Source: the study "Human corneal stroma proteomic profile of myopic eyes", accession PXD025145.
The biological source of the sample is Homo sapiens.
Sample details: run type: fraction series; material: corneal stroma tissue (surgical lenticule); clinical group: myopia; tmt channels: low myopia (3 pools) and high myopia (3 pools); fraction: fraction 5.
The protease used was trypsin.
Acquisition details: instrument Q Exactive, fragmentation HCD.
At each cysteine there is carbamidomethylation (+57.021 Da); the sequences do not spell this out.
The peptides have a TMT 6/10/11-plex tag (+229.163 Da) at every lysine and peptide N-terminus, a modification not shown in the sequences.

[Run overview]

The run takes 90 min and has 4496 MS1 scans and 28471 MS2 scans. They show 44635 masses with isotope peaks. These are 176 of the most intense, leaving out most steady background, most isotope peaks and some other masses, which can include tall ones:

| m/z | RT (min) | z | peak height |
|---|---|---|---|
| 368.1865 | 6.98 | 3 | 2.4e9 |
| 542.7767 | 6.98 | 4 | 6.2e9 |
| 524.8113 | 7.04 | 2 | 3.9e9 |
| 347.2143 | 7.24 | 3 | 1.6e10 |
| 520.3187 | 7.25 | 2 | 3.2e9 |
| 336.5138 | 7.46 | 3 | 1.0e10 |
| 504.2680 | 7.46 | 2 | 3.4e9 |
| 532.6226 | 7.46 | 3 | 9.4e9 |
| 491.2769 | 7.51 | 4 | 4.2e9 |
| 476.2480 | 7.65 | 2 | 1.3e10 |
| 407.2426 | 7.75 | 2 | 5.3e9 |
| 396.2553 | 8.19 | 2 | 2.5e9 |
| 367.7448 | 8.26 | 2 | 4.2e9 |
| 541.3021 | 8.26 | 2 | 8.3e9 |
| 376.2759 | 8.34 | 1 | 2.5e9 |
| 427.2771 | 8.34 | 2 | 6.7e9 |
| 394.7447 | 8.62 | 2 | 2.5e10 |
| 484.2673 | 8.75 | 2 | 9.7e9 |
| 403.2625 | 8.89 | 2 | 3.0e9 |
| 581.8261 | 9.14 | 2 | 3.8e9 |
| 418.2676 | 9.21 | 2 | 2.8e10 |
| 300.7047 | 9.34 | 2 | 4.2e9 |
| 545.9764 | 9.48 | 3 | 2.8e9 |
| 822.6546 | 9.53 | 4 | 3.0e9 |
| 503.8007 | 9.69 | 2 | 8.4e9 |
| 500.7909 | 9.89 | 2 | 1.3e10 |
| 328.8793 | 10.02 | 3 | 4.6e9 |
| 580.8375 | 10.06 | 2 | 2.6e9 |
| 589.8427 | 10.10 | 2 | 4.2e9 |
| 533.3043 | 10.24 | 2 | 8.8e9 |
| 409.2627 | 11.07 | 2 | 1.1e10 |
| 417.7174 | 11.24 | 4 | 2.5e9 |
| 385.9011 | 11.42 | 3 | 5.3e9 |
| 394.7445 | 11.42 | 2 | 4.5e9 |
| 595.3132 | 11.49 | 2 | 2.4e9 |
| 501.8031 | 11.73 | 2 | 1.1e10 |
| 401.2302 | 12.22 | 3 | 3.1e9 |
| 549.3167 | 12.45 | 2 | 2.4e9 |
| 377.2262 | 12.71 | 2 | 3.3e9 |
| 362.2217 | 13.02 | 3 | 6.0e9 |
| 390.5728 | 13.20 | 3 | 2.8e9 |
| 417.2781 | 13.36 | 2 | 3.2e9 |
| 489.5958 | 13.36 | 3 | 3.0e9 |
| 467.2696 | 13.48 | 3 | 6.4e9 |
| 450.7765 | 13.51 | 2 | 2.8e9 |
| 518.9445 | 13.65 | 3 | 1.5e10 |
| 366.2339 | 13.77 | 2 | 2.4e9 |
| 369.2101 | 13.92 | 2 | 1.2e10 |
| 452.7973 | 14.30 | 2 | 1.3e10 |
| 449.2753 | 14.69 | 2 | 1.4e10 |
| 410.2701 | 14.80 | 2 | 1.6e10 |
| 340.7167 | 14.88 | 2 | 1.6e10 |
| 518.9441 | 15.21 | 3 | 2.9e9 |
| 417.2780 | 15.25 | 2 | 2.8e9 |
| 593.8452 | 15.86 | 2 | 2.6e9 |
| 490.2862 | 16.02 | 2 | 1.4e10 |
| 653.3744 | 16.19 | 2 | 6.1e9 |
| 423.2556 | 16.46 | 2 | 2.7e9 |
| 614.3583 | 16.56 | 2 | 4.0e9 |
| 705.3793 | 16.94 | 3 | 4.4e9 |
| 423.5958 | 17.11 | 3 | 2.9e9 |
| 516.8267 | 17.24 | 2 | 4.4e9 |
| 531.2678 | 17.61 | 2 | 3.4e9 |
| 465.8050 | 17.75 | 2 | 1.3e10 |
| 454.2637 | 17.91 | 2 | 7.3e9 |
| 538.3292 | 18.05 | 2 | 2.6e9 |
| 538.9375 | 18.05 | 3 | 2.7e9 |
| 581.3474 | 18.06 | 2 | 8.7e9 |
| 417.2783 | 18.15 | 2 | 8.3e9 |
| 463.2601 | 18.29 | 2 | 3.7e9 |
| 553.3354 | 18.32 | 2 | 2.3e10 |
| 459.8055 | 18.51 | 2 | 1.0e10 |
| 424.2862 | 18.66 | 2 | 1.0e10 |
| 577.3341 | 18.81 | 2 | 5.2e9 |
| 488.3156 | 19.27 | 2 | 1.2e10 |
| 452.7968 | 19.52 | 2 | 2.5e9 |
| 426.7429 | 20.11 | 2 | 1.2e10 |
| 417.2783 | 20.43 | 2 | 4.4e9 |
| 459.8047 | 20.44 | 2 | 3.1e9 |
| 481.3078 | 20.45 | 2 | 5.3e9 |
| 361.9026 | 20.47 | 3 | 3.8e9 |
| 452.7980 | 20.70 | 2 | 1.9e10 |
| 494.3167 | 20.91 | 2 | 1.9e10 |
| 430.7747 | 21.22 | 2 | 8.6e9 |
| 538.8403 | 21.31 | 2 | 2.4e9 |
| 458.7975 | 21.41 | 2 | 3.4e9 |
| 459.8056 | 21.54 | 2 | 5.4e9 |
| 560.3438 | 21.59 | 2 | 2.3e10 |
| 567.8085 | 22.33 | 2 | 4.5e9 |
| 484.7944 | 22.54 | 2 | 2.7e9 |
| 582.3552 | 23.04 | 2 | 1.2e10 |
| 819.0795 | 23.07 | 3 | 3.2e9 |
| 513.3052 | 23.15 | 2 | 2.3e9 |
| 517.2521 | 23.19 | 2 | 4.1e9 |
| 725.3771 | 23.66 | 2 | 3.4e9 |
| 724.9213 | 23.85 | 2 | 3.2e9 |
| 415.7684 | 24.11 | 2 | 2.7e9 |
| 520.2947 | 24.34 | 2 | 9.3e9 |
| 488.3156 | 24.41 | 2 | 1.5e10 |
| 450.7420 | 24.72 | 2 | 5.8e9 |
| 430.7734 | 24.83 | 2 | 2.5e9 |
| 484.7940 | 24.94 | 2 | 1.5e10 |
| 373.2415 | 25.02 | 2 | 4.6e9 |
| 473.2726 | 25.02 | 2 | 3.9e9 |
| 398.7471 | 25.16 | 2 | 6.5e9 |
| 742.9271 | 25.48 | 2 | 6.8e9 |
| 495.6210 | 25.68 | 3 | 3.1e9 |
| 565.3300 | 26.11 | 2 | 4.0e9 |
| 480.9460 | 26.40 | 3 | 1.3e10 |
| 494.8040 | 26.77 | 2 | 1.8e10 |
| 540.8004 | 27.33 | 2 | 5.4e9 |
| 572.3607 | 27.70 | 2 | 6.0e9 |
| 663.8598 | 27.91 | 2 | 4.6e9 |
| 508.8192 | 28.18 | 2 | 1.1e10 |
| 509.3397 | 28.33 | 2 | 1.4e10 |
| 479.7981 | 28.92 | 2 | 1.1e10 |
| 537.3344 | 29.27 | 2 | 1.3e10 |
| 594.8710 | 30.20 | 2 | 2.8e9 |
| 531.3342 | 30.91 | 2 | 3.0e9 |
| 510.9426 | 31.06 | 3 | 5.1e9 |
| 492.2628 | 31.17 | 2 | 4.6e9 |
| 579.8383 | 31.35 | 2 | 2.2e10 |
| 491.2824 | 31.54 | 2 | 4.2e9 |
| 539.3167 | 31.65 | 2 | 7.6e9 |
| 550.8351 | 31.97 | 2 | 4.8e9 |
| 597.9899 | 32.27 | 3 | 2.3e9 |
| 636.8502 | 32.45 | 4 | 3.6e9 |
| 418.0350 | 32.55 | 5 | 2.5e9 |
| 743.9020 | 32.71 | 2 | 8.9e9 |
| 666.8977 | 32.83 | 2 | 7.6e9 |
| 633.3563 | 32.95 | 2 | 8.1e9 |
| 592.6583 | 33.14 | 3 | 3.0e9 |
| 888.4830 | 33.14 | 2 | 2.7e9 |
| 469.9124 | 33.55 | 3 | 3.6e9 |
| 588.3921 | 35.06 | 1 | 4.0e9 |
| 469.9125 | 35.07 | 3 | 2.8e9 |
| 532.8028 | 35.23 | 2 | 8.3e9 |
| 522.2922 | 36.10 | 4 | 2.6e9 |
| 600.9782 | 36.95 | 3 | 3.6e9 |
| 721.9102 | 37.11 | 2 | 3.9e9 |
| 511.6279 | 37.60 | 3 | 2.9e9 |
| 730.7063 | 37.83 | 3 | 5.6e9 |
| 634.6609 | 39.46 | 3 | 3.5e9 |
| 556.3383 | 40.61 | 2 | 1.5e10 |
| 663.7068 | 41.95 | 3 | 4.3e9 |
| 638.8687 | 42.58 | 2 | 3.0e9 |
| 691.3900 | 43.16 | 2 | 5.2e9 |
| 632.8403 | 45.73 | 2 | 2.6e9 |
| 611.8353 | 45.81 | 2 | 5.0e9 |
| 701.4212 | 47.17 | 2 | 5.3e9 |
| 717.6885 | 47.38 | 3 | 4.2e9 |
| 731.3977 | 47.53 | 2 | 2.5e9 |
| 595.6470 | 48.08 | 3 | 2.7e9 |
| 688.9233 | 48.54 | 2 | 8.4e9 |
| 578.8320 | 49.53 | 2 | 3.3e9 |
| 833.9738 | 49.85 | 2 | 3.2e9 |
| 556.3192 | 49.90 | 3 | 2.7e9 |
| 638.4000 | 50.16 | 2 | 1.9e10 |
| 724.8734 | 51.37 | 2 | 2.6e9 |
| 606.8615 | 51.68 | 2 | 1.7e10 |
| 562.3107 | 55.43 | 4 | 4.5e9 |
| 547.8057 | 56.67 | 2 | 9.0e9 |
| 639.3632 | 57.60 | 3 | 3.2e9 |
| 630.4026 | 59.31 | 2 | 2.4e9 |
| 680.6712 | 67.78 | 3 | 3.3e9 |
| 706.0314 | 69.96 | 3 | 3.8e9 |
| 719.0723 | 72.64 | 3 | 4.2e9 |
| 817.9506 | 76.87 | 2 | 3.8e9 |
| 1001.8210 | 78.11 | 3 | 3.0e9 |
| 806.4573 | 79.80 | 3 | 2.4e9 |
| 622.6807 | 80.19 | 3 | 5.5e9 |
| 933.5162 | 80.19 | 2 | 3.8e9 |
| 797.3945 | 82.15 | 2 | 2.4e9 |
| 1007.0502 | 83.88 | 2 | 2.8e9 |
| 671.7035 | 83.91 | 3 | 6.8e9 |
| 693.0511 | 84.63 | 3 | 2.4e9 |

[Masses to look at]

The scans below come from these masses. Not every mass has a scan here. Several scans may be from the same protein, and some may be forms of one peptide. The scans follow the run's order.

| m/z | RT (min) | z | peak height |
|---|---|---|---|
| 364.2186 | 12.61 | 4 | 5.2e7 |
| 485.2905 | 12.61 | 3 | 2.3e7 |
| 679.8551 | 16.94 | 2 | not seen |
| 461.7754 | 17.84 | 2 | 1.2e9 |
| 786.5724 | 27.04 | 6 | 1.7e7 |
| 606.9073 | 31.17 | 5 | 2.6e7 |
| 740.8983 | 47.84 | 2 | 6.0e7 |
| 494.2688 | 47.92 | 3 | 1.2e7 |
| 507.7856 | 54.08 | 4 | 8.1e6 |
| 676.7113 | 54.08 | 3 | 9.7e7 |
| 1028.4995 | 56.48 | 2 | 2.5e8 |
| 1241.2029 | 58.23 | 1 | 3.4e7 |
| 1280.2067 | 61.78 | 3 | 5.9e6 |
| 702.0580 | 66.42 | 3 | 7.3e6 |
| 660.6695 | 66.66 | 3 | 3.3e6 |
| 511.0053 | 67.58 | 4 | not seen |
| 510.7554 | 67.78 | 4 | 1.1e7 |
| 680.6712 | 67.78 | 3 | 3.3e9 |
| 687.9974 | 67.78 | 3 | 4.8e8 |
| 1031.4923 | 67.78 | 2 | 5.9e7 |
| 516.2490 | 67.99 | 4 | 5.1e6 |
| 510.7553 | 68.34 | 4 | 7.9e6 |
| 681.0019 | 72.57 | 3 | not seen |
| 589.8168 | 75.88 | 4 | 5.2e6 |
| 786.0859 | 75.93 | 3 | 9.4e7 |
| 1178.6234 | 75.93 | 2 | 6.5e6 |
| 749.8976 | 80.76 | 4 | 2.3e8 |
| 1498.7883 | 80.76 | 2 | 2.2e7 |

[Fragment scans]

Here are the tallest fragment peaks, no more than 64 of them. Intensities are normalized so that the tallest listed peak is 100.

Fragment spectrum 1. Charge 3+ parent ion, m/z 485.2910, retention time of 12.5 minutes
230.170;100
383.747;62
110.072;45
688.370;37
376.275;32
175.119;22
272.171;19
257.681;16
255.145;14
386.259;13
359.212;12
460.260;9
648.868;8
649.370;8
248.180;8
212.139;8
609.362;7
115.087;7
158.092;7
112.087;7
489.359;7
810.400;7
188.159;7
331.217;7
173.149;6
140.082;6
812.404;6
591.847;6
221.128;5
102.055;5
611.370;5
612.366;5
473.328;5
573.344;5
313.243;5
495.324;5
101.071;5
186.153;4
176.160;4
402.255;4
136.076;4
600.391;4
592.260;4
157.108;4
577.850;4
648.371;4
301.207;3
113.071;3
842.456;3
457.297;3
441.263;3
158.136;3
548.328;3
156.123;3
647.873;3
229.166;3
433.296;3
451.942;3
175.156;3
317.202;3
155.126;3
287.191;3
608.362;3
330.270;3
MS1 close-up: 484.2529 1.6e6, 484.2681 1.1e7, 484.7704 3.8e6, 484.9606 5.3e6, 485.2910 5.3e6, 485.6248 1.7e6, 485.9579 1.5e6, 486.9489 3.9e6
Peaks accounted for:
intact tag 230.170
y_4 2+ 383.747
imm(H) 110.072
b_4 688.370
y_1 175.119
y_2 272.171
y_2-NH3 255.145
b_1 359.212
b_2 460.260
y_1-NH3 158.092
imm(R-NH3) 112.087
a_1 331.217
b_6 2+ 591.847
imm(E) 102.055
b_3 573.344
y_1-H2O 157.108
y_5 2+ 441.263
y_7 2+ 548.328
Assignment: ETLDHKPR
Match probability: 95%

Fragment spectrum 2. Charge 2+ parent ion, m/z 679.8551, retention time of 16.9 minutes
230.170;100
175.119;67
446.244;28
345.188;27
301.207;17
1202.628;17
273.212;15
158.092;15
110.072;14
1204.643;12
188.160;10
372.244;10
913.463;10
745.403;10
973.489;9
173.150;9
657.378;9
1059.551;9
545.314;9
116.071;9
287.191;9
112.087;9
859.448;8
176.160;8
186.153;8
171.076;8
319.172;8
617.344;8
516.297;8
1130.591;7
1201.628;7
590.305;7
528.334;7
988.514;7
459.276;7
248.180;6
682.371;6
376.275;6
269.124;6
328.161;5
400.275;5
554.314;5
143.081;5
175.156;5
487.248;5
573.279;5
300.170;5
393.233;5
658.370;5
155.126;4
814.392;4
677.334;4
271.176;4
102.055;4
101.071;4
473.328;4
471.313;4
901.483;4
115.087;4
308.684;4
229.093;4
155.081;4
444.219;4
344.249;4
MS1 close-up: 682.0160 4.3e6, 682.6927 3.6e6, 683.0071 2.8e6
Peaks accounted for:
intact tag 230.170
y_1 175.119
b_2 446.244
y_1-NH3 158.092
imm(H) 110.072
y_8 913.463
b_3 545.314
imm(R-NH3) 112.087
y_5 590.305
b_4 682.371
int. PGN 269.124
y_5-NH3 573.279
y_7 814.392
y_6 677.334
Assignment: TDVHSPGNFR
Match probability: 99%

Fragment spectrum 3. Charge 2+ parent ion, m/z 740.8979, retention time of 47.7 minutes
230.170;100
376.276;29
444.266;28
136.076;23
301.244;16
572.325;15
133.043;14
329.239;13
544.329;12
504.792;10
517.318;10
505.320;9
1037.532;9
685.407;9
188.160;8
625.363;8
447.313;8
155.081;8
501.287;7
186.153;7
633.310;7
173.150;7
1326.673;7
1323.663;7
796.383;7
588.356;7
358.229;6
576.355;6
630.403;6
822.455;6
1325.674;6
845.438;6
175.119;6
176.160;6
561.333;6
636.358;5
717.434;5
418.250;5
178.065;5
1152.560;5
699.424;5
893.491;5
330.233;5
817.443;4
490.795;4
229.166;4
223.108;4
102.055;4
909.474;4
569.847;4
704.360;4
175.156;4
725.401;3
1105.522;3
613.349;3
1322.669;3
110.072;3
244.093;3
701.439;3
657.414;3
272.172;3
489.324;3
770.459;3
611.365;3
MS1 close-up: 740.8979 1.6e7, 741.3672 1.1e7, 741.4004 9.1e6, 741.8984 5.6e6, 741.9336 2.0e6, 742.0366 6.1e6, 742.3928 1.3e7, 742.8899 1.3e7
Peaks accounted for:
intact tag 230.170
y_1 376.276
b_2 444.266
a_1 301.244
b_4 572.325
imm(C(cam)) 133.043
b_1 329.239
a_4 544.329
y_2 505.320
y_7 1037.532
b_5 685.407
b_3 501.287
y_4 796.383
b_6 845.438
y_3 636.358
y_8 1152.560
a_6 817.443
imm(E) 102.055
y_5 909.474
b_8 1105.522
int. DGA 244.093
a_5 657.414
Assignment: VDGALCMEK
Match probability: 99%

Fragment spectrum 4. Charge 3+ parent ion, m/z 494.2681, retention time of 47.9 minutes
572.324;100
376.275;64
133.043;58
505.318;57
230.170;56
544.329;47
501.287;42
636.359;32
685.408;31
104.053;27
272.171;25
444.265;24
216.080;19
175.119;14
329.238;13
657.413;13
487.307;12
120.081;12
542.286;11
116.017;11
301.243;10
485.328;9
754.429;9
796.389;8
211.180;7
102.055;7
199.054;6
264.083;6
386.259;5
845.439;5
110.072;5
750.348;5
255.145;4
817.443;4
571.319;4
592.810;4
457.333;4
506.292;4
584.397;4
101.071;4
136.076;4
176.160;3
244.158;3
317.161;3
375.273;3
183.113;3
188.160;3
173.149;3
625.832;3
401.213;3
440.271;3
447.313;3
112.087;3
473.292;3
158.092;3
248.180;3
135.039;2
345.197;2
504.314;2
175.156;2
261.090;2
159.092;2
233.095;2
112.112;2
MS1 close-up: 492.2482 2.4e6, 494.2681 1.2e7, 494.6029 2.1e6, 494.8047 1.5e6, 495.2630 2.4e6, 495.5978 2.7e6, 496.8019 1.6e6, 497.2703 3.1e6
Same neutral mass as scan 3, at another charge and at about the same time. The peaks in common include that scan's b_3, b_4, b_5, b_6, y_1, y_2, y_3 and y_4.
Peaks accounted for:
b_4 572.324
y_1 376.275
imm(C(cam)) 133.043
y_2 505.318
intact tag 230.170
a_4 544.329
b_3 501.287
y_3 636.359
b_5 685.408
imm(M) 104.053
b_2 444.265
b_1 329.238
a_5 657.413
y_2-H2O 487.307
a_1 301.243
y_4 796.389
imm(E) 102.055
b_6 845.439
a_6 817.443
y_2-H2O 2+ 244.158
a_3 473.292
int. ME 261.090
int. ME-CO 233.095
Assignment: VDGALCMEK
Match probability: 99%

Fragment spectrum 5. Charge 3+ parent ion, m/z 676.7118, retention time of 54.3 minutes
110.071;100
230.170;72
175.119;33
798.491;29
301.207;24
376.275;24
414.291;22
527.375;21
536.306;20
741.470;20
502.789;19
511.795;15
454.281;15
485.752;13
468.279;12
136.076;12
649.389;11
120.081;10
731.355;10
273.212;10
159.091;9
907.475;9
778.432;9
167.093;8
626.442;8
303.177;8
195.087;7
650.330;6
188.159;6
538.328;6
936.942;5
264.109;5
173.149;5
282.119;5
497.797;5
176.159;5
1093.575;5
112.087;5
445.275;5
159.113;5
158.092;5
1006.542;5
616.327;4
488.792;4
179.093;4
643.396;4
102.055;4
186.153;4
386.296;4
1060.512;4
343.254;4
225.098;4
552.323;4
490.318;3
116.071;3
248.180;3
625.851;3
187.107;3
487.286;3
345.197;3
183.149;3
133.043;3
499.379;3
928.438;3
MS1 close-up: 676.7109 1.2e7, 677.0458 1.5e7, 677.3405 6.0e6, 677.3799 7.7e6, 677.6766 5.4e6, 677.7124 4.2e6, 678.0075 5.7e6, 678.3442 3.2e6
Peaks accounted for:
imm(H) 110.071
intact tag 230.170
b_6 798.491
b_1 301.207
y_1 376.275
b_2 414.291
b_3 527.375
y_2 536.306
b_5 741.470
b_8-H2O 2+ 502.789
b_8 2+ 511.795
b_7 2+ 468.279
y_3 649.389
a_1 273.212
y_5 907.475
y_4 778.432
int. GH-CO 167.093
b_4 626.442
int. GH 195.087
int. GHS-H2O 264.109
int. GHS 282.119
y_7 1093.575
int. SV-CO 159.113
y_6 1006.542
imm(E) 102.055
a_2 386.296
int. HS 225.098
b_9-H2O 2+ 552.323
b_10 2+ 625.851
int. SV 187.107
imm(C(cam)) 133.043
a_3 499.379
Assignment: AIIVDGHSVEELCK
Match probability: 99%

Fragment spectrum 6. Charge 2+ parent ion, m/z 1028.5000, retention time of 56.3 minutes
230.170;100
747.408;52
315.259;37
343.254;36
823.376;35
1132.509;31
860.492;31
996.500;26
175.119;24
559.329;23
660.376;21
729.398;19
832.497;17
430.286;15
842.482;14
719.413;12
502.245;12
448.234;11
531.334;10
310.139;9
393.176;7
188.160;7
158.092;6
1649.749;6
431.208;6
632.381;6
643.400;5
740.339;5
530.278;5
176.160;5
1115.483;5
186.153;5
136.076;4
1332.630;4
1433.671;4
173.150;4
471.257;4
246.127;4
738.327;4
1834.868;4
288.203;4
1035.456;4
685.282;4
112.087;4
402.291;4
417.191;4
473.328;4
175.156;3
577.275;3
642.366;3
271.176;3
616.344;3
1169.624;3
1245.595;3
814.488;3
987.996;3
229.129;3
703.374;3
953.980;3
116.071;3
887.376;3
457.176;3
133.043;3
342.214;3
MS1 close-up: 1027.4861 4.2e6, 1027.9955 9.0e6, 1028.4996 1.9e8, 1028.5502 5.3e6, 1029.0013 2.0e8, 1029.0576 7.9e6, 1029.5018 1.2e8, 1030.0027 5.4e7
Peaks accounted for:
intact tag 230.170
b_5 747.408
a_1 315.259
b_1 343.254
y_6-CH4SO 823.376
y_9-CH4SO 1132.509
b_6 860.492
precursor-CH4SO 2+ 996.500
y_1 175.119
b_3 559.329
b_4 660.376
b_5-H2O 729.398
a_6 832.497
b_2 430.286
b_6-H2O 842.482
a_5 719.413
y_3 448.234
a_3 531.334
int. PPD 310.139
y_1-NH3 158.092
y_14-CH4SO 1649.749
y_3-NH3 431.208
a_4 632.381
y_5 740.339
imm(Y) 136.076
y_11-CH4SO 1332.630
y_12-CH4SO 1433.671
y_2 288.203
y_8-CH4SO 1035.456
imm(R-NH3) 112.087
a_2 402.291
y_4 577.275
b_4-H2O 642.366
y_2-NH3 271.176
b_9 1169.624
y_10-CH4SO 1245.595
y_6 887.376
int. PPDM(+15.99) 457.176
imm(C(cam)) 133.043
Assignment: ISETSLPPDM(+15.99)YECLR
Match probability: 99%

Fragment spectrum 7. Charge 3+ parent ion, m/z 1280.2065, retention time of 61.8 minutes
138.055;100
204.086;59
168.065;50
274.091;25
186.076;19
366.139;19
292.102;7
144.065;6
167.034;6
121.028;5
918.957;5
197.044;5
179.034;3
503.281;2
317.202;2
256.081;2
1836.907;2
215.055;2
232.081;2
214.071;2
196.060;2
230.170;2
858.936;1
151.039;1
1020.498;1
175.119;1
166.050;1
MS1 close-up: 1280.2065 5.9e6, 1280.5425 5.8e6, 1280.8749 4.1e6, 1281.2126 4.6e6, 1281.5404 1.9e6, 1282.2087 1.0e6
Peaks accounted for:
HexNAc fragment 138.055
HexNAc 204.086
HexNAc-2H2O 168.065
NeuAc-H2O 274.091
HexNAc-H2O 186.076
HexHexNAc 366.139
NeuAc 292.102
HexNAc fragment 144.065
Y1 2+ 918.957
b_2 503.281
b_1 317.202
Y1 1836.907
intact tag 230.170
Y2 2+ 1020.498
y_1 175.119
Assignment: SWPAVGN(+2204.77)CSSALR
Match probability: 90%

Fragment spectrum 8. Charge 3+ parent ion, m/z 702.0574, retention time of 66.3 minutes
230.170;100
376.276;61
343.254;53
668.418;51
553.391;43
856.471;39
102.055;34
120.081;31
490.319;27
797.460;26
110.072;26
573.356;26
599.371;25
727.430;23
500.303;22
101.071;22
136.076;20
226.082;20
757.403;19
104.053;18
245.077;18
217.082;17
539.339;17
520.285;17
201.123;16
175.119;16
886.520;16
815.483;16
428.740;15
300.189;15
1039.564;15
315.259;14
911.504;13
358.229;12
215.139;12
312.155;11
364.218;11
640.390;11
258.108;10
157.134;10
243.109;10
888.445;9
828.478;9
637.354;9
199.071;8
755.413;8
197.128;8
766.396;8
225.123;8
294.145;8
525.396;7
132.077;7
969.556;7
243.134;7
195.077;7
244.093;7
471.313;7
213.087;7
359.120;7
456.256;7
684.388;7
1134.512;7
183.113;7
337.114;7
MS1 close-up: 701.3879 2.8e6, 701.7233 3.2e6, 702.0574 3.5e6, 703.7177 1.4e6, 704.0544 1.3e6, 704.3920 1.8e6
Peaks accounted for:
intact tag 230.170
y_1 376.276
b_1 343.254
b_4 668.418
b_3 553.391
imm(E) 102.055
y_2 490.319
b_5 797.460
y_3-CH4SO 573.356
imm(Q) 101.071
imm(M) 104.053
y_6-CH4SO 886.520
y_5-CH4SO 815.483
b_7 1039.564
a_1 315.259
b_6 911.504
y_3 637.354
y_4 766.396
a_3 525.396
int. DEN 359.120
Assignment: LPIDENQLALEM(+15.99)NK selected as M+2
Match probability: 99%

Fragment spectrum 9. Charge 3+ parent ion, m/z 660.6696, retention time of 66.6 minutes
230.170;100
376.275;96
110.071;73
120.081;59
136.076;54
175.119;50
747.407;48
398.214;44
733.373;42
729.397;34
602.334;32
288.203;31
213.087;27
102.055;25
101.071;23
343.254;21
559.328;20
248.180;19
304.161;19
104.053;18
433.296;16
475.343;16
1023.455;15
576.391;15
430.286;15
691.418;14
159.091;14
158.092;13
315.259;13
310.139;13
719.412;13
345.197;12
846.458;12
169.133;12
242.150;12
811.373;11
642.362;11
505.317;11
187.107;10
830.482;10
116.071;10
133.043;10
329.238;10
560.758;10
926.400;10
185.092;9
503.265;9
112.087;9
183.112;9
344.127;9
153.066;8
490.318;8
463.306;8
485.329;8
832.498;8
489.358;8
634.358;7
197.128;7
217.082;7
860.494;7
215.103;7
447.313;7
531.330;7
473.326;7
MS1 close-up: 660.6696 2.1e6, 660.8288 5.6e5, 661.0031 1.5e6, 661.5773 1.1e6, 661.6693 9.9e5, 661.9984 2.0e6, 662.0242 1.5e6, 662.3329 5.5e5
Peaks accounted for: none made
Assignment: no peptide assigned

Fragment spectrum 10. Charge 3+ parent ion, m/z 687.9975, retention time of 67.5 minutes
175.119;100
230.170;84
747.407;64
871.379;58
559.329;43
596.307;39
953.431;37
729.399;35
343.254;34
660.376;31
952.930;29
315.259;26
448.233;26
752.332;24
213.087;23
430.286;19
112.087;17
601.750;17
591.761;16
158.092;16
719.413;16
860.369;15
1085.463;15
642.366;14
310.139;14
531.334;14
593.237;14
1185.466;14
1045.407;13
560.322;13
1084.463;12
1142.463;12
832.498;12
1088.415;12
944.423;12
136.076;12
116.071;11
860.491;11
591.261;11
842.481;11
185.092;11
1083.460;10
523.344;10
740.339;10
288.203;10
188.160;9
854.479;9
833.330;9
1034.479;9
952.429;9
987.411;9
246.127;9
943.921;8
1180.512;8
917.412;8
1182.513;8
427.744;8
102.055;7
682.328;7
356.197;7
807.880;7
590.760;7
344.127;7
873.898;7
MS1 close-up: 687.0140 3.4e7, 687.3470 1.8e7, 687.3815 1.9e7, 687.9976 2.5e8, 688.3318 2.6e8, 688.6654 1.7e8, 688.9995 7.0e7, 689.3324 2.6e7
Against scan 6, this peptide measures about 5.99 Da heavier. Recurring here: scan 6's b_3, b_4, b_5, b_6, y_1, y_2, y_3 and y_5.
Peaks accounted for:
y_1 175.119
intact tag 230.170
b_5 747.407
y_6 871.379
b_3 559.329
b_5-H2O 729.399
b_1 343.254
b_4 660.376
a_1 315.259
y_3 448.233
y_12 2+ 752.332
b_2 430.286
imm(R-NH3) 112.087
y_9 2+ 601.750
y_1-NH3 158.092
a_5 719.413
y_14 2+ 860.369
b_4-H2O 642.366
a_3 531.334
y_9-NH3 2+ 593.237
y_9-NH3 1185.466
a_6 832.498
y_8-NH3 1088.415
imm(Y) 136.076
b_6 860.491
b_6-H2O 842.481
y_5 740.339
y_2 288.203
imm(E) 102.055
precursor-NH3 3+ 682.328
Assignment: ISETSLPPDMYECLR with a sodium ion in place of a proton (+21.982 Da); the site is not settled
Match probability: 90%

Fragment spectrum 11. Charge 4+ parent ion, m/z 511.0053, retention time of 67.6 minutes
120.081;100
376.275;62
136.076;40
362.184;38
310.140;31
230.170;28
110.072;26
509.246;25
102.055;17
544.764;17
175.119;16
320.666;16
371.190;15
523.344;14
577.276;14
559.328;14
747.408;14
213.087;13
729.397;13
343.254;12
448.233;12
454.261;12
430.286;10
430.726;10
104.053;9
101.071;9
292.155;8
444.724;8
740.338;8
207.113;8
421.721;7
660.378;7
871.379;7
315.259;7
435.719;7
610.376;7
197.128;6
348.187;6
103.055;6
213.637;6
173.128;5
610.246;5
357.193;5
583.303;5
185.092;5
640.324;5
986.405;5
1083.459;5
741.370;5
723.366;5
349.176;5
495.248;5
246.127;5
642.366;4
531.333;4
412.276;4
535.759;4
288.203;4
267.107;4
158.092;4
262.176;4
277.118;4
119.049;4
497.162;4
Peaks accounted for:
imm(Y) 136.076
int. PPD 310.140
intact tag 230.170
imm(E) 102.055
y_1 175.119
y_4 577.276
b_3 559.328
b_5 747.408
b_5-H2O 729.397
b_1 343.254
y_3 448.233
b_2 430.286
imm(M) 104.053
y_5 740.338
b_4 660.378
y_6 871.379
a_1 315.259
y_7 986.405
y_8 1083.459
b_4-H2O 642.366
a_3 531.333
b_2-H2O 412.276
y_2 288.203
y_1-NH3 158.092
Assignment: ISETSLPPDMYECLR selected as M+1
Match probability: 99%

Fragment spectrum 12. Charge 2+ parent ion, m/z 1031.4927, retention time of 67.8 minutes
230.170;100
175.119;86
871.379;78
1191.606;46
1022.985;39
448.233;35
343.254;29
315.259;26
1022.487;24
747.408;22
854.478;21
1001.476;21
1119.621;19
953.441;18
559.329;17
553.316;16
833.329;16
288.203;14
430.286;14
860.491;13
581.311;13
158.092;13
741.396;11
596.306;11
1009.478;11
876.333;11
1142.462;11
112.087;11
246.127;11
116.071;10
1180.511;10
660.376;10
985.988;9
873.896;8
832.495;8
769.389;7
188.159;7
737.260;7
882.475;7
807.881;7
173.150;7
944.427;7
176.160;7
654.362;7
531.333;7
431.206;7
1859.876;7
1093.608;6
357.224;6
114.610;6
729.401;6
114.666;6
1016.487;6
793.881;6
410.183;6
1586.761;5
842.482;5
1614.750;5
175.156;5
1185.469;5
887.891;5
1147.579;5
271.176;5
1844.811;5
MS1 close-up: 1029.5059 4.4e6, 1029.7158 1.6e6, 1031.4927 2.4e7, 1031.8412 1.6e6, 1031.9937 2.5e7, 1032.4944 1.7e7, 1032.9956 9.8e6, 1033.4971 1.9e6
The same neutral mass as scan 10, in a different charge state and at about the same time. A modification may sit on another residue here, which would move the fragments between the two sites. Recurring here: that scan's b_1, b_2, y_1, y_2, y_3 and y_6.
Peaks accounted for:
intact tag 230.170
y_1 175.119
y_6 871.379
b_9 1191.606
precursor-NH3 2+ 1022.985
y_3 448.233
b_1 343.254
a_1 315.259
precursor-H2O 2+ 1022.487
a_6 854.478
a_3 553.316
y_2 288.203
b_2 430.286
b_3 581.311
y_1-NH3 158.092
a_5 741.396
imm(R-NH3) 112.087
y_9 1180.511
b_5 769.389
b_6 882.475
y_3-NH3 431.206
a_12 1586.761
b_12 1614.750
y_2-NH3 271.176
Assignment: ISETSLPPDMYECLR with a sodium ion in place of a proton (+21.982 Da) (unlocalised)
Match probability: 90%

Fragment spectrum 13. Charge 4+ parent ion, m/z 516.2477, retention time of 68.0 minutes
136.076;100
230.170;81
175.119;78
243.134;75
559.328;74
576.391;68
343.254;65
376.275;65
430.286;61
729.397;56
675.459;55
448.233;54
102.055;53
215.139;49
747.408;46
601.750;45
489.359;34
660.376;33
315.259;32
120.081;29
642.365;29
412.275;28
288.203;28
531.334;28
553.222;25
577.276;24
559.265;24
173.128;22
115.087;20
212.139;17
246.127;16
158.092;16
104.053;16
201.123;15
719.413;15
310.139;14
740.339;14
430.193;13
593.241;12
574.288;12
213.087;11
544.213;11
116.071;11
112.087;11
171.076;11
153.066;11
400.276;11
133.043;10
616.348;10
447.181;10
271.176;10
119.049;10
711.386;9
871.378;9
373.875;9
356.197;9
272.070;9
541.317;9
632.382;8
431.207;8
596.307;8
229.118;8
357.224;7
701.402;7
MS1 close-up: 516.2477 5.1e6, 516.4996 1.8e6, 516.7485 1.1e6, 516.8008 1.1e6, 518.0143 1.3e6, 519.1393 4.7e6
Same neutral mass as scan 10, at another charge and at about the same time. Shared peaks include scan 10's b_4, b_5, y_1, y_2, y_3, y_5, y_6 and y_9 2+.
Peaks accounted for:
imm(Y) 136.076
intact tag 230.170
y_1 175.119
b_3 559.328
b_1 343.254
b_2 430.286
b_5-H2O 729.397
y_3 448.233
imm(E) 102.055
b_5 747.408
y_9 2+ 601.750
b_4 660.376
a_1 315.259
b_4-H2O 642.365
b_2-H2O 412.275
y_2 288.203
a_3 531.334
y_8 2+ 553.222
y_4 577.276
y_4-H2O 559.265
int. SL-CO 173.128
y_1-NH3 158.092
imm(M) 104.053
int. SL 201.123
a_5 719.413
y_5 740.339
y_9-NH3 2+ 593.241
imm(R-NH3) 112.087
imm(C(cam)) 133.043
y_2-NH3 271.176
y_6 871.378
b_3-H2O 541.317
a_4 632.382
y_3-NH3 431.207
Assignment: ISETSLPPDMYECLR and a sodium ion in place of a proton (+21.982 Da), position not fixed by the fragments
Match probability: 90%

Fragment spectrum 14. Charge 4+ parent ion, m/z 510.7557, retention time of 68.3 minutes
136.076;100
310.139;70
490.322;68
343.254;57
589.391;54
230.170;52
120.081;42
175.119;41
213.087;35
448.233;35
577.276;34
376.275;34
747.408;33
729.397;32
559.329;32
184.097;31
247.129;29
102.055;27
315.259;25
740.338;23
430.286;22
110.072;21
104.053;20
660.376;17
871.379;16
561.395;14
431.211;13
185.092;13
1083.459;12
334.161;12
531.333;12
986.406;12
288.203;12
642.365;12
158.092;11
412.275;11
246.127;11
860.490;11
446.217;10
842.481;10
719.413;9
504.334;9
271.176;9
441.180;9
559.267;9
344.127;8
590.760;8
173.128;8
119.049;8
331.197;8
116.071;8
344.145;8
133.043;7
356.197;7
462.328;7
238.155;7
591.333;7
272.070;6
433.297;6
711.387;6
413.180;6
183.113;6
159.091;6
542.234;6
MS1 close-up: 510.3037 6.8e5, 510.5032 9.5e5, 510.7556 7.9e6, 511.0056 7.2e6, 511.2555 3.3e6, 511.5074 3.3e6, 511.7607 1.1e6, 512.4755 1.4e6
Compared with scan 6, the neutral mass is about 15.99 Da lighter. The peaks in common include that scan's b_4, b_5, b_6, y_1, y_2, y_3, y_4 and y_5. Moved by the same mass: that scan's y_6 to 871.379.
Peaks accounted for:
imm(Y) 136.076
int. PPD 310.139
b_1 343.254
intact tag 230.170
y_1 175.119
int. PD 213.087
y_3 448.233
y_4 577.276
b_5 747.408
b_5-H2O 729.397
b_3 559.329
imm(E) 102.055
a_1 315.259
y_5 740.338
b_2 430.286
imm(M) 104.053
b_4 660.376
y_6 871.379
y_3-NH3 431.211
int. PD-CO 185.092
y_8 1083.459
a_3 531.333
y_7 986.406
y_2 288.203
b_4-H2O 642.365
y_1-NH3 158.092
b_2-H2O 412.275
b_6 860.490
b_6-H2O 842.481
a_5 719.413
y_2-NH3 271.176
int. PPDM 441.180
y_4-H2O 559.267
int. PDM 344.127
y_9 2+ 590.760
imm(C(cam)) 133.043
y_8 2+ 542.234
Assignment: ISETSLPPDMYECLR
Match probability: 99%

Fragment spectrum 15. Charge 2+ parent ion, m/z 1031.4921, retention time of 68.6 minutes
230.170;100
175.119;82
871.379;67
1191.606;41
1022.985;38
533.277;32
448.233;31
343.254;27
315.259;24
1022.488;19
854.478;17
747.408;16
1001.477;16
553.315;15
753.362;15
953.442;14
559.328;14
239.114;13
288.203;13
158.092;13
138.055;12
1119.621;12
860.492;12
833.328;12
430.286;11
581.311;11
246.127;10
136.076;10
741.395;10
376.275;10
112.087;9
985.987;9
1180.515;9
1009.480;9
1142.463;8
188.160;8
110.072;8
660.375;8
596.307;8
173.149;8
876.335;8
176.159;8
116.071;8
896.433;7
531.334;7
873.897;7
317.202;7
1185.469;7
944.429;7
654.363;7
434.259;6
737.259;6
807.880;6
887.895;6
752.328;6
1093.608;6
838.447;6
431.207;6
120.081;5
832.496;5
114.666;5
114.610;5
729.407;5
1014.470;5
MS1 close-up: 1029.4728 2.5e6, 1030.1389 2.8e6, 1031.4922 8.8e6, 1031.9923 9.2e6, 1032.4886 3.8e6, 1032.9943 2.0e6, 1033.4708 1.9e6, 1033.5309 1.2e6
Peaks accounted for: none made
Assignment: unidentified

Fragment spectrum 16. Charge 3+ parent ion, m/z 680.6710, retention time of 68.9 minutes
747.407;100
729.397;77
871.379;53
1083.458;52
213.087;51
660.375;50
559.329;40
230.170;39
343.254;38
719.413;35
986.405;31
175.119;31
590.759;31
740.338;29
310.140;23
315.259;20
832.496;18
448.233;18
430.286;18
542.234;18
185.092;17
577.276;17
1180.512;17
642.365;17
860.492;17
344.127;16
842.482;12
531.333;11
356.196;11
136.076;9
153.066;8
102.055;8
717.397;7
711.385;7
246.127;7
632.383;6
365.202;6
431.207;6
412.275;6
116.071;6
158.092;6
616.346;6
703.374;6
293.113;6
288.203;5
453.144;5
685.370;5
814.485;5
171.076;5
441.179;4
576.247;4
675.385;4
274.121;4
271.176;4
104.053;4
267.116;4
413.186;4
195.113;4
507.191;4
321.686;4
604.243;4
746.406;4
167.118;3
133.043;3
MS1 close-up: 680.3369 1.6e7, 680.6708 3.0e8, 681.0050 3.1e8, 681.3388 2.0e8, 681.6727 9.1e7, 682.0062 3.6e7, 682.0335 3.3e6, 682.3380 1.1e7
The same neutral mass as scan 14, in a different charge state. The peaks in common include that scan's y_3, y_4, y_5, y_6, y_7, y_8, y_8 2+ and y_9 2+.
Peaks accounted for:
b_5 747.407
b_5-H2O 729.397
y_6 871.379
y_8 1083.458
int. PD 213.087
b_4 660.375
b_3 559.329
intact tag 230.170
b_1 343.254
a_5 719.413
y_7 986.405
y_1 175.119
y_9 2+ 590.759
y_5 740.338
int. PPD 310.140
a_1 315.259
a_6 832.496
y_3 448.233
b_2 430.286
y_8 2+ 542.234
int. PD-CO 185.092
y_4 577.276
y_9 1180.512
b_4-H2O 642.365
b_6 860.492
int. PDM 344.127
b_6-H2O 842.482
a_3 531.333
imm(Y) 136.076
imm(E) 102.055
int. CL-CO 246.127
a_4 632.383
y_3-NH3 431.207
b_2-H2O 412.275
y_1-NH3 158.092
int. YE 293.113
y_2 288.203
int. YEC 453.144
int. PPDM 441.179
int. CL 274.121
y_2-NH3 271.176
imm(M) 104.053
int. PP 195.113
int. PDMY 507.191
int. PPDMY 604.243
int. PP-CO 167.118
imm(C(cam)) 133.043
Assignment: ISETSLPPDMYECLR
Match probability: 99%

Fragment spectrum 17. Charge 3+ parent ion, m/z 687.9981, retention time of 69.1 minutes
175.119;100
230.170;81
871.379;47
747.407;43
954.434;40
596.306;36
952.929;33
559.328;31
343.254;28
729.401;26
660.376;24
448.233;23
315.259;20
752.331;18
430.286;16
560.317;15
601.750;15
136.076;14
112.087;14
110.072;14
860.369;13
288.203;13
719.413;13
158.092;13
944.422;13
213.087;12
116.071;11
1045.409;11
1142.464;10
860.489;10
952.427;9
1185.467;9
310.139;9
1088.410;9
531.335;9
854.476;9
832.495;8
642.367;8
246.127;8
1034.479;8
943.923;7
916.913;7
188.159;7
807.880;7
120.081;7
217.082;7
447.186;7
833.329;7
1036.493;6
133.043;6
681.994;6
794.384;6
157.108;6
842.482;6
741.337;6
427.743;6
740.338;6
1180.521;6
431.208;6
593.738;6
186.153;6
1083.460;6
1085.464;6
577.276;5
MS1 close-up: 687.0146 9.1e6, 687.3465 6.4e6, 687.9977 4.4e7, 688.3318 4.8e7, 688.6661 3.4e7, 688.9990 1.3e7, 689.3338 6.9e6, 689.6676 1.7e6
Peaks accounted for: none made
Assignment: no peptide assigned

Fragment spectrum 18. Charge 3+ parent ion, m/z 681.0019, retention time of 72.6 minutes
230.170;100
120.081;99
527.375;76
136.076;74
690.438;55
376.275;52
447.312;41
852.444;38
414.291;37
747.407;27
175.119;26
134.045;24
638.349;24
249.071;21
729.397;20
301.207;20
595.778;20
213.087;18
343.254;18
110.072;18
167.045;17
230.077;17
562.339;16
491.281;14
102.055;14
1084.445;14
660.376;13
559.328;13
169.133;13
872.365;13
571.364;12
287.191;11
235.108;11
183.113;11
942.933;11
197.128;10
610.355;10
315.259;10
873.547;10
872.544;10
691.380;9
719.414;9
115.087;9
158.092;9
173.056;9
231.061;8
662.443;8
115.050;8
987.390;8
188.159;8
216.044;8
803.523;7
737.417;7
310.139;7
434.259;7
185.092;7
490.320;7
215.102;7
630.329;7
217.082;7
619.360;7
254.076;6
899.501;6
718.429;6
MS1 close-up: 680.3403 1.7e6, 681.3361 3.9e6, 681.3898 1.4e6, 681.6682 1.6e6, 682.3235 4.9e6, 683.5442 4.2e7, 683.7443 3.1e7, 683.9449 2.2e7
Peaks accounted for: none made
Assignment: unknown

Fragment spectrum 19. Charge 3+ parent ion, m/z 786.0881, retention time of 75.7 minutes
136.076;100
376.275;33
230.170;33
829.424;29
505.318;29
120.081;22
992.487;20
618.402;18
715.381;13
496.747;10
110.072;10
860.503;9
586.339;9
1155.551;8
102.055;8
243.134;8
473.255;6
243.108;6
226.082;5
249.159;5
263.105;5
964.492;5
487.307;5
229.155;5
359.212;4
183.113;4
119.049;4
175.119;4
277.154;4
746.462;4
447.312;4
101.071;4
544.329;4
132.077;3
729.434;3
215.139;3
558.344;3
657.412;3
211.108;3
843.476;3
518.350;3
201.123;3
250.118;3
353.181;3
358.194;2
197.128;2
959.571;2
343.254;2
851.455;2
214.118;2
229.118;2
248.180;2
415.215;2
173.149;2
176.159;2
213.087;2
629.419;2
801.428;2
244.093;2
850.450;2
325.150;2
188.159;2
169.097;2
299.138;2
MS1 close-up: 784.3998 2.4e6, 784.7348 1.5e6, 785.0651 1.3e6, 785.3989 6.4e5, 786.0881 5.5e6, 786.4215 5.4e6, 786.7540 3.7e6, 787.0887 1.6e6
Peaks accounted for:
imm(Y) 136.076
y_1 376.275
intact tag 230.170
b_5 829.424
y_2 505.318
b_6 992.487
y_3 618.402
b_4 715.381
y_5 860.503
b_3 586.339
b_7 1155.551
imm(E) 102.055
int. LE 243.134
b_2 473.255
int. NQ 243.108
int. EN-H2O 226.082
int. YL-CO 249.159
a_6 964.492
y_2-H2O 487.307
b_1 359.212
int. YL 277.154
y_4 746.462
imm(Q) 101.071
y_4-NH3 729.434
int. LE-CO 215.139
a_3 558.344
int. EV-H2O 211.108
y_5-NH3 843.476
int. EV-CO 201.123
y_6 959.571
int. VN 214.118
int. EV 229.118
a_5 801.428
int. EN 244.093
Assignment: ENLENYYLEVNQLEK
Match probability: 99%

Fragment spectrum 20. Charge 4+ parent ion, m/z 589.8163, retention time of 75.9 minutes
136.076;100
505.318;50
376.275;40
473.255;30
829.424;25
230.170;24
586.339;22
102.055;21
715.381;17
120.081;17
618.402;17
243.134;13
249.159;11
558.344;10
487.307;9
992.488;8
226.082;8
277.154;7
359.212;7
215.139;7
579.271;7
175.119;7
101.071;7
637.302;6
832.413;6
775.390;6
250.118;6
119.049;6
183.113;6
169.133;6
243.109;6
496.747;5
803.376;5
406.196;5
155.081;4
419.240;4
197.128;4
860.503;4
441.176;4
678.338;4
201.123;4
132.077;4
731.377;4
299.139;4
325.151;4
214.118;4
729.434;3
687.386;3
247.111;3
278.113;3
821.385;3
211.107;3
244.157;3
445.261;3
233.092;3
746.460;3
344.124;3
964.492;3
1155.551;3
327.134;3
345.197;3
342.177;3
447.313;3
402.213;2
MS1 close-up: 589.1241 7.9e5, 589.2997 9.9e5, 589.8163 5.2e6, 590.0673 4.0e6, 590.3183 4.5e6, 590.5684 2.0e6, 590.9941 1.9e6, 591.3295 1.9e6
Same neutral mass as scan 19, in a different charge state and at about the same time. Shared peaks include that scan's b_5, b_6, b_7, y_1, y_2, y_3, y_4 and y_5.
Peaks accounted for:
imm(Y) 136.076
y_2 505.318
y_1 376.275
b_2 473.255
b_5 829.424
intact tag 230.170
b_3 586.339
imm(E) 102.055
b_4 715.381
y_3 618.402
int. LE 243.134
int. YL-CO 249.159
a_3 558.344
y_2-H2O 487.307
b_6 992.488
int. YL 277.154
b_1 359.212
int. LE-CO 215.139
imm(Q) 101.071
int. NY-CO 250.118
int. NQ 243.109
int. YLE 406.196
y_5 860.503
int. NYY 441.176
int. YY-CO 299.139
int. VN 214.118
y_4-NH3 729.434
a_4 687.386
int. NY 278.113
y_2-H2O 2+ 244.157
a_2 445.261
y_4 746.460
a_6 964.492
b_7 1155.551
int. YY 327.134
int. VNQ 342.177
Assignment: ENLENYYLEVNQLEK
Match probability: 99%

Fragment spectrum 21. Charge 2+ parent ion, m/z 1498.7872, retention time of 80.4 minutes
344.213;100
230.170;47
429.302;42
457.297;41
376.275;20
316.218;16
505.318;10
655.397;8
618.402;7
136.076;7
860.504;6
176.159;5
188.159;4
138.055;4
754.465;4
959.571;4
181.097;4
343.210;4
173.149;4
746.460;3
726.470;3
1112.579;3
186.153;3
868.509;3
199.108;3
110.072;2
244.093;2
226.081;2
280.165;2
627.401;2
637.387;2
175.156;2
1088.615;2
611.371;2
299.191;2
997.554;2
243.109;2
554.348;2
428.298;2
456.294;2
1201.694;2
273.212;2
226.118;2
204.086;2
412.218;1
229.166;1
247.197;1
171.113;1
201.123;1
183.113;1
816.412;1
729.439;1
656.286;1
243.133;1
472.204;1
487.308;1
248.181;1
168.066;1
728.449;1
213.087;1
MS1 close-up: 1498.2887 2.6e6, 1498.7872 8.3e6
Peaks accounted for:
b_1 344.213
intact tag 230.170
a_2 429.302
b_2 457.297
y_1 376.275
a_1 316.218
y_2 505.318
b_4 655.397
y_3 618.402
imm(Y) 136.076
y_5 860.504
b_5 754.465
y_6 959.571
int. PT-H2O 181.097
y_4 746.460
a_5 726.470
b_8 1112.579
b_6 868.509
int. PT 199.108
int. NE 244.093
int. NE-H2O 226.081
a_4 627.401
b_4-H2O 637.387
y_7 1088.615
b_7 997.554
int. NQ 243.109
b_3 554.348
y_8 1201.694
int. PTVN 412.218
int. PT-CO 171.113
int. TV 201.123
int. TV-H2O 183.113
y_4-NH3 729.439
int. PTVNEN(+0.98) 656.286
int. LE 243.133
int. NEN(+0.98)L 472.204
y_2-H2O 487.308
y_4-H2O 728.449
Assignment: NIPTVNEN(+0.98)LENYYLEVNQLEK selected as M+1
Match probability: 85%

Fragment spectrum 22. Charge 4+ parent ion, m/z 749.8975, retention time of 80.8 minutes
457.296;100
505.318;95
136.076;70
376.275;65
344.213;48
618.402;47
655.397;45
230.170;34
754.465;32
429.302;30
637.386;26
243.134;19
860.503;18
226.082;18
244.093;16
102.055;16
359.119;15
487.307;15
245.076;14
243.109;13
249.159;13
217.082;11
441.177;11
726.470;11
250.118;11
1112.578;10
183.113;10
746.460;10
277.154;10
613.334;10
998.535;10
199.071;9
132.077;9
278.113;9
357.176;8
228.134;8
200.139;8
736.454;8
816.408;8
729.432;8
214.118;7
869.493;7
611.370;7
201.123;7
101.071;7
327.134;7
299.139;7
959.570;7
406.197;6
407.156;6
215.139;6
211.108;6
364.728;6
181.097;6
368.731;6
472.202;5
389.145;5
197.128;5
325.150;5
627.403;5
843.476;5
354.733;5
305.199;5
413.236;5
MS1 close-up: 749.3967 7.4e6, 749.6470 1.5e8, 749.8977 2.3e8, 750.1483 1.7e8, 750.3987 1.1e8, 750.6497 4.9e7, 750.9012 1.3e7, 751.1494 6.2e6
Peaks accounted for:
b_2 457.296
y_2 505.318
imm(Y) 136.076
y_1 376.275
b_1 344.213
y_3 618.402
b_4 655.397
intact tag 230.170
b_5 754.465
a_2 429.302
b_4-H2O 637.386
int. LE 243.134
y_5 860.503
int. EN-H2O 226.082
int. EN 244.093
imm(E) 102.055
int. N(+0.98)EN 359.119
y_2-H2O 487.307
int. N(+0.98)E 245.076
int. NQ 243.109
int. YL-CO 249.159
int. N(+0.98)E-CO 217.082
int. NYY 441.177
a_5 726.470
int. NY-CO 250.118
b_8 1112.578
int. TV-H2O 183.113
y_4 746.460
int. YL 277.154
b_7 998.535
int. NY 278.113
int. ENL 357.176
int. NL 228.134
int. NL-CO 200.139
b_5-H2O 736.454
y_4-NH3 729.432
int. VN 214.118
b_6 869.493
int. TV 201.123
imm(Q) 101.071
int. YY 327.134
int. YY-CO 299.139
y_6 959.570
int. YLE 406.197
int. ENY 407.156
int. LE-CO 215.139
y_4-H2O 2+ 364.728
int. N(+0.98)ENL 472.202
int. ENY-H2O 389.145
a_4 627.403
y_5-NH3 843.476
Assignment: NIPTVN(+0.98)ENLENYYLEVNQLEK selected as M+1
Match probability: 90%

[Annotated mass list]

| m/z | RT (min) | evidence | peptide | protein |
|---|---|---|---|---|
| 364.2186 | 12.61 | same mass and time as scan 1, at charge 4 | ETLDHKPR | STT3B |
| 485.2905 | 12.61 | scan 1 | ETLDHKPR | STT3B |
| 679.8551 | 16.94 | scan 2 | TDVHSPGNFR | MME |
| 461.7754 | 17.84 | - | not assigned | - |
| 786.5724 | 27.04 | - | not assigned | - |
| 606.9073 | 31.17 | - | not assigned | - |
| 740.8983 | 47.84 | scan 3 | VDGALCMEK | HPX |
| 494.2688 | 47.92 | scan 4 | VDGALCMEK | HPX |
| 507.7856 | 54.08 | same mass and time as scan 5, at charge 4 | AIIVDGHSVEELCK | TKT |
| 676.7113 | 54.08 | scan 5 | AIIVDGHSVEELCK | TKT |
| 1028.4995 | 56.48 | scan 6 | ISETSLPPDM(+15.99)YECLR | LUM |
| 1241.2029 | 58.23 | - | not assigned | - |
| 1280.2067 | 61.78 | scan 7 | SWPAVGN(+2204.77)CSSALR | HPX |
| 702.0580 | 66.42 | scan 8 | LPIDENQLALEM(+15.99)NK selected as M+2 | MME |
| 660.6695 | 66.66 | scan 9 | not assigned | - |
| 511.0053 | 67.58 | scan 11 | ISETSLPPDMYECLR selected as M+1 | LUM |
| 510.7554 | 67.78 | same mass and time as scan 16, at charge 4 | ISETSLPPDMYECLR | LUM |
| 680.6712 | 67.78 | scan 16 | ISETSLPPDMYECLR | LUM |
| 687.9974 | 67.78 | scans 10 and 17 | ISETSLPPDMYECLR, carrying a sodium ion in place of a proton (+21.982 Da) at an undetermined site | LUM |
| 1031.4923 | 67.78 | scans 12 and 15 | ISETSLPPDMYECLR with a sodium ion in place of a proton (+21.982 Da) (unlocalised) | LUM |
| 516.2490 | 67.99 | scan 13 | ISETSLPPDMYECLR + a sodium ion in place of a proton (+21.982 Da) (site open) | LUM |
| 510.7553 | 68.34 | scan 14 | ISETSLPPDMYECLR | LUM |
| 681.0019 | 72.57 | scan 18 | not assigned | - |
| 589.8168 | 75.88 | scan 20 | ENLENYYLEVNQLEK | LUM |
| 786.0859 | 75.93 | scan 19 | ENLENYYLEVNQLEK | LUM |
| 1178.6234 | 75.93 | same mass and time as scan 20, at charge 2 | ENLENYYLEVNQLEK | LUM |
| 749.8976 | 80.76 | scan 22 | NIPTVN(+0.98)ENLENYYLEVNQLEK selected as M+1 | LUM |
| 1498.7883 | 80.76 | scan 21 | NIPTVNEN(+0.98)LENYYLEVNQLEK selected as M+1 | LUM |

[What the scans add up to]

- Scans 2 and 8: 2 peptides of Neprilysin (MME, P08473). These scans cover residues 262-275 and 709-718 of its 750 residues.
- Scans 3, 4 and 7: 2 peptides of Hemopexin (HPX, P02790). These scans cover residues 181-193 and 403-411 of its 462 residues.
- Scans 6, 10, 11, 12, 13, 14, 16, 19, 20, 21 and 22: 3 peptides of Lumican (LUM, P51884). These scans cover residues 268-288 and 316-330 of its 338 residues.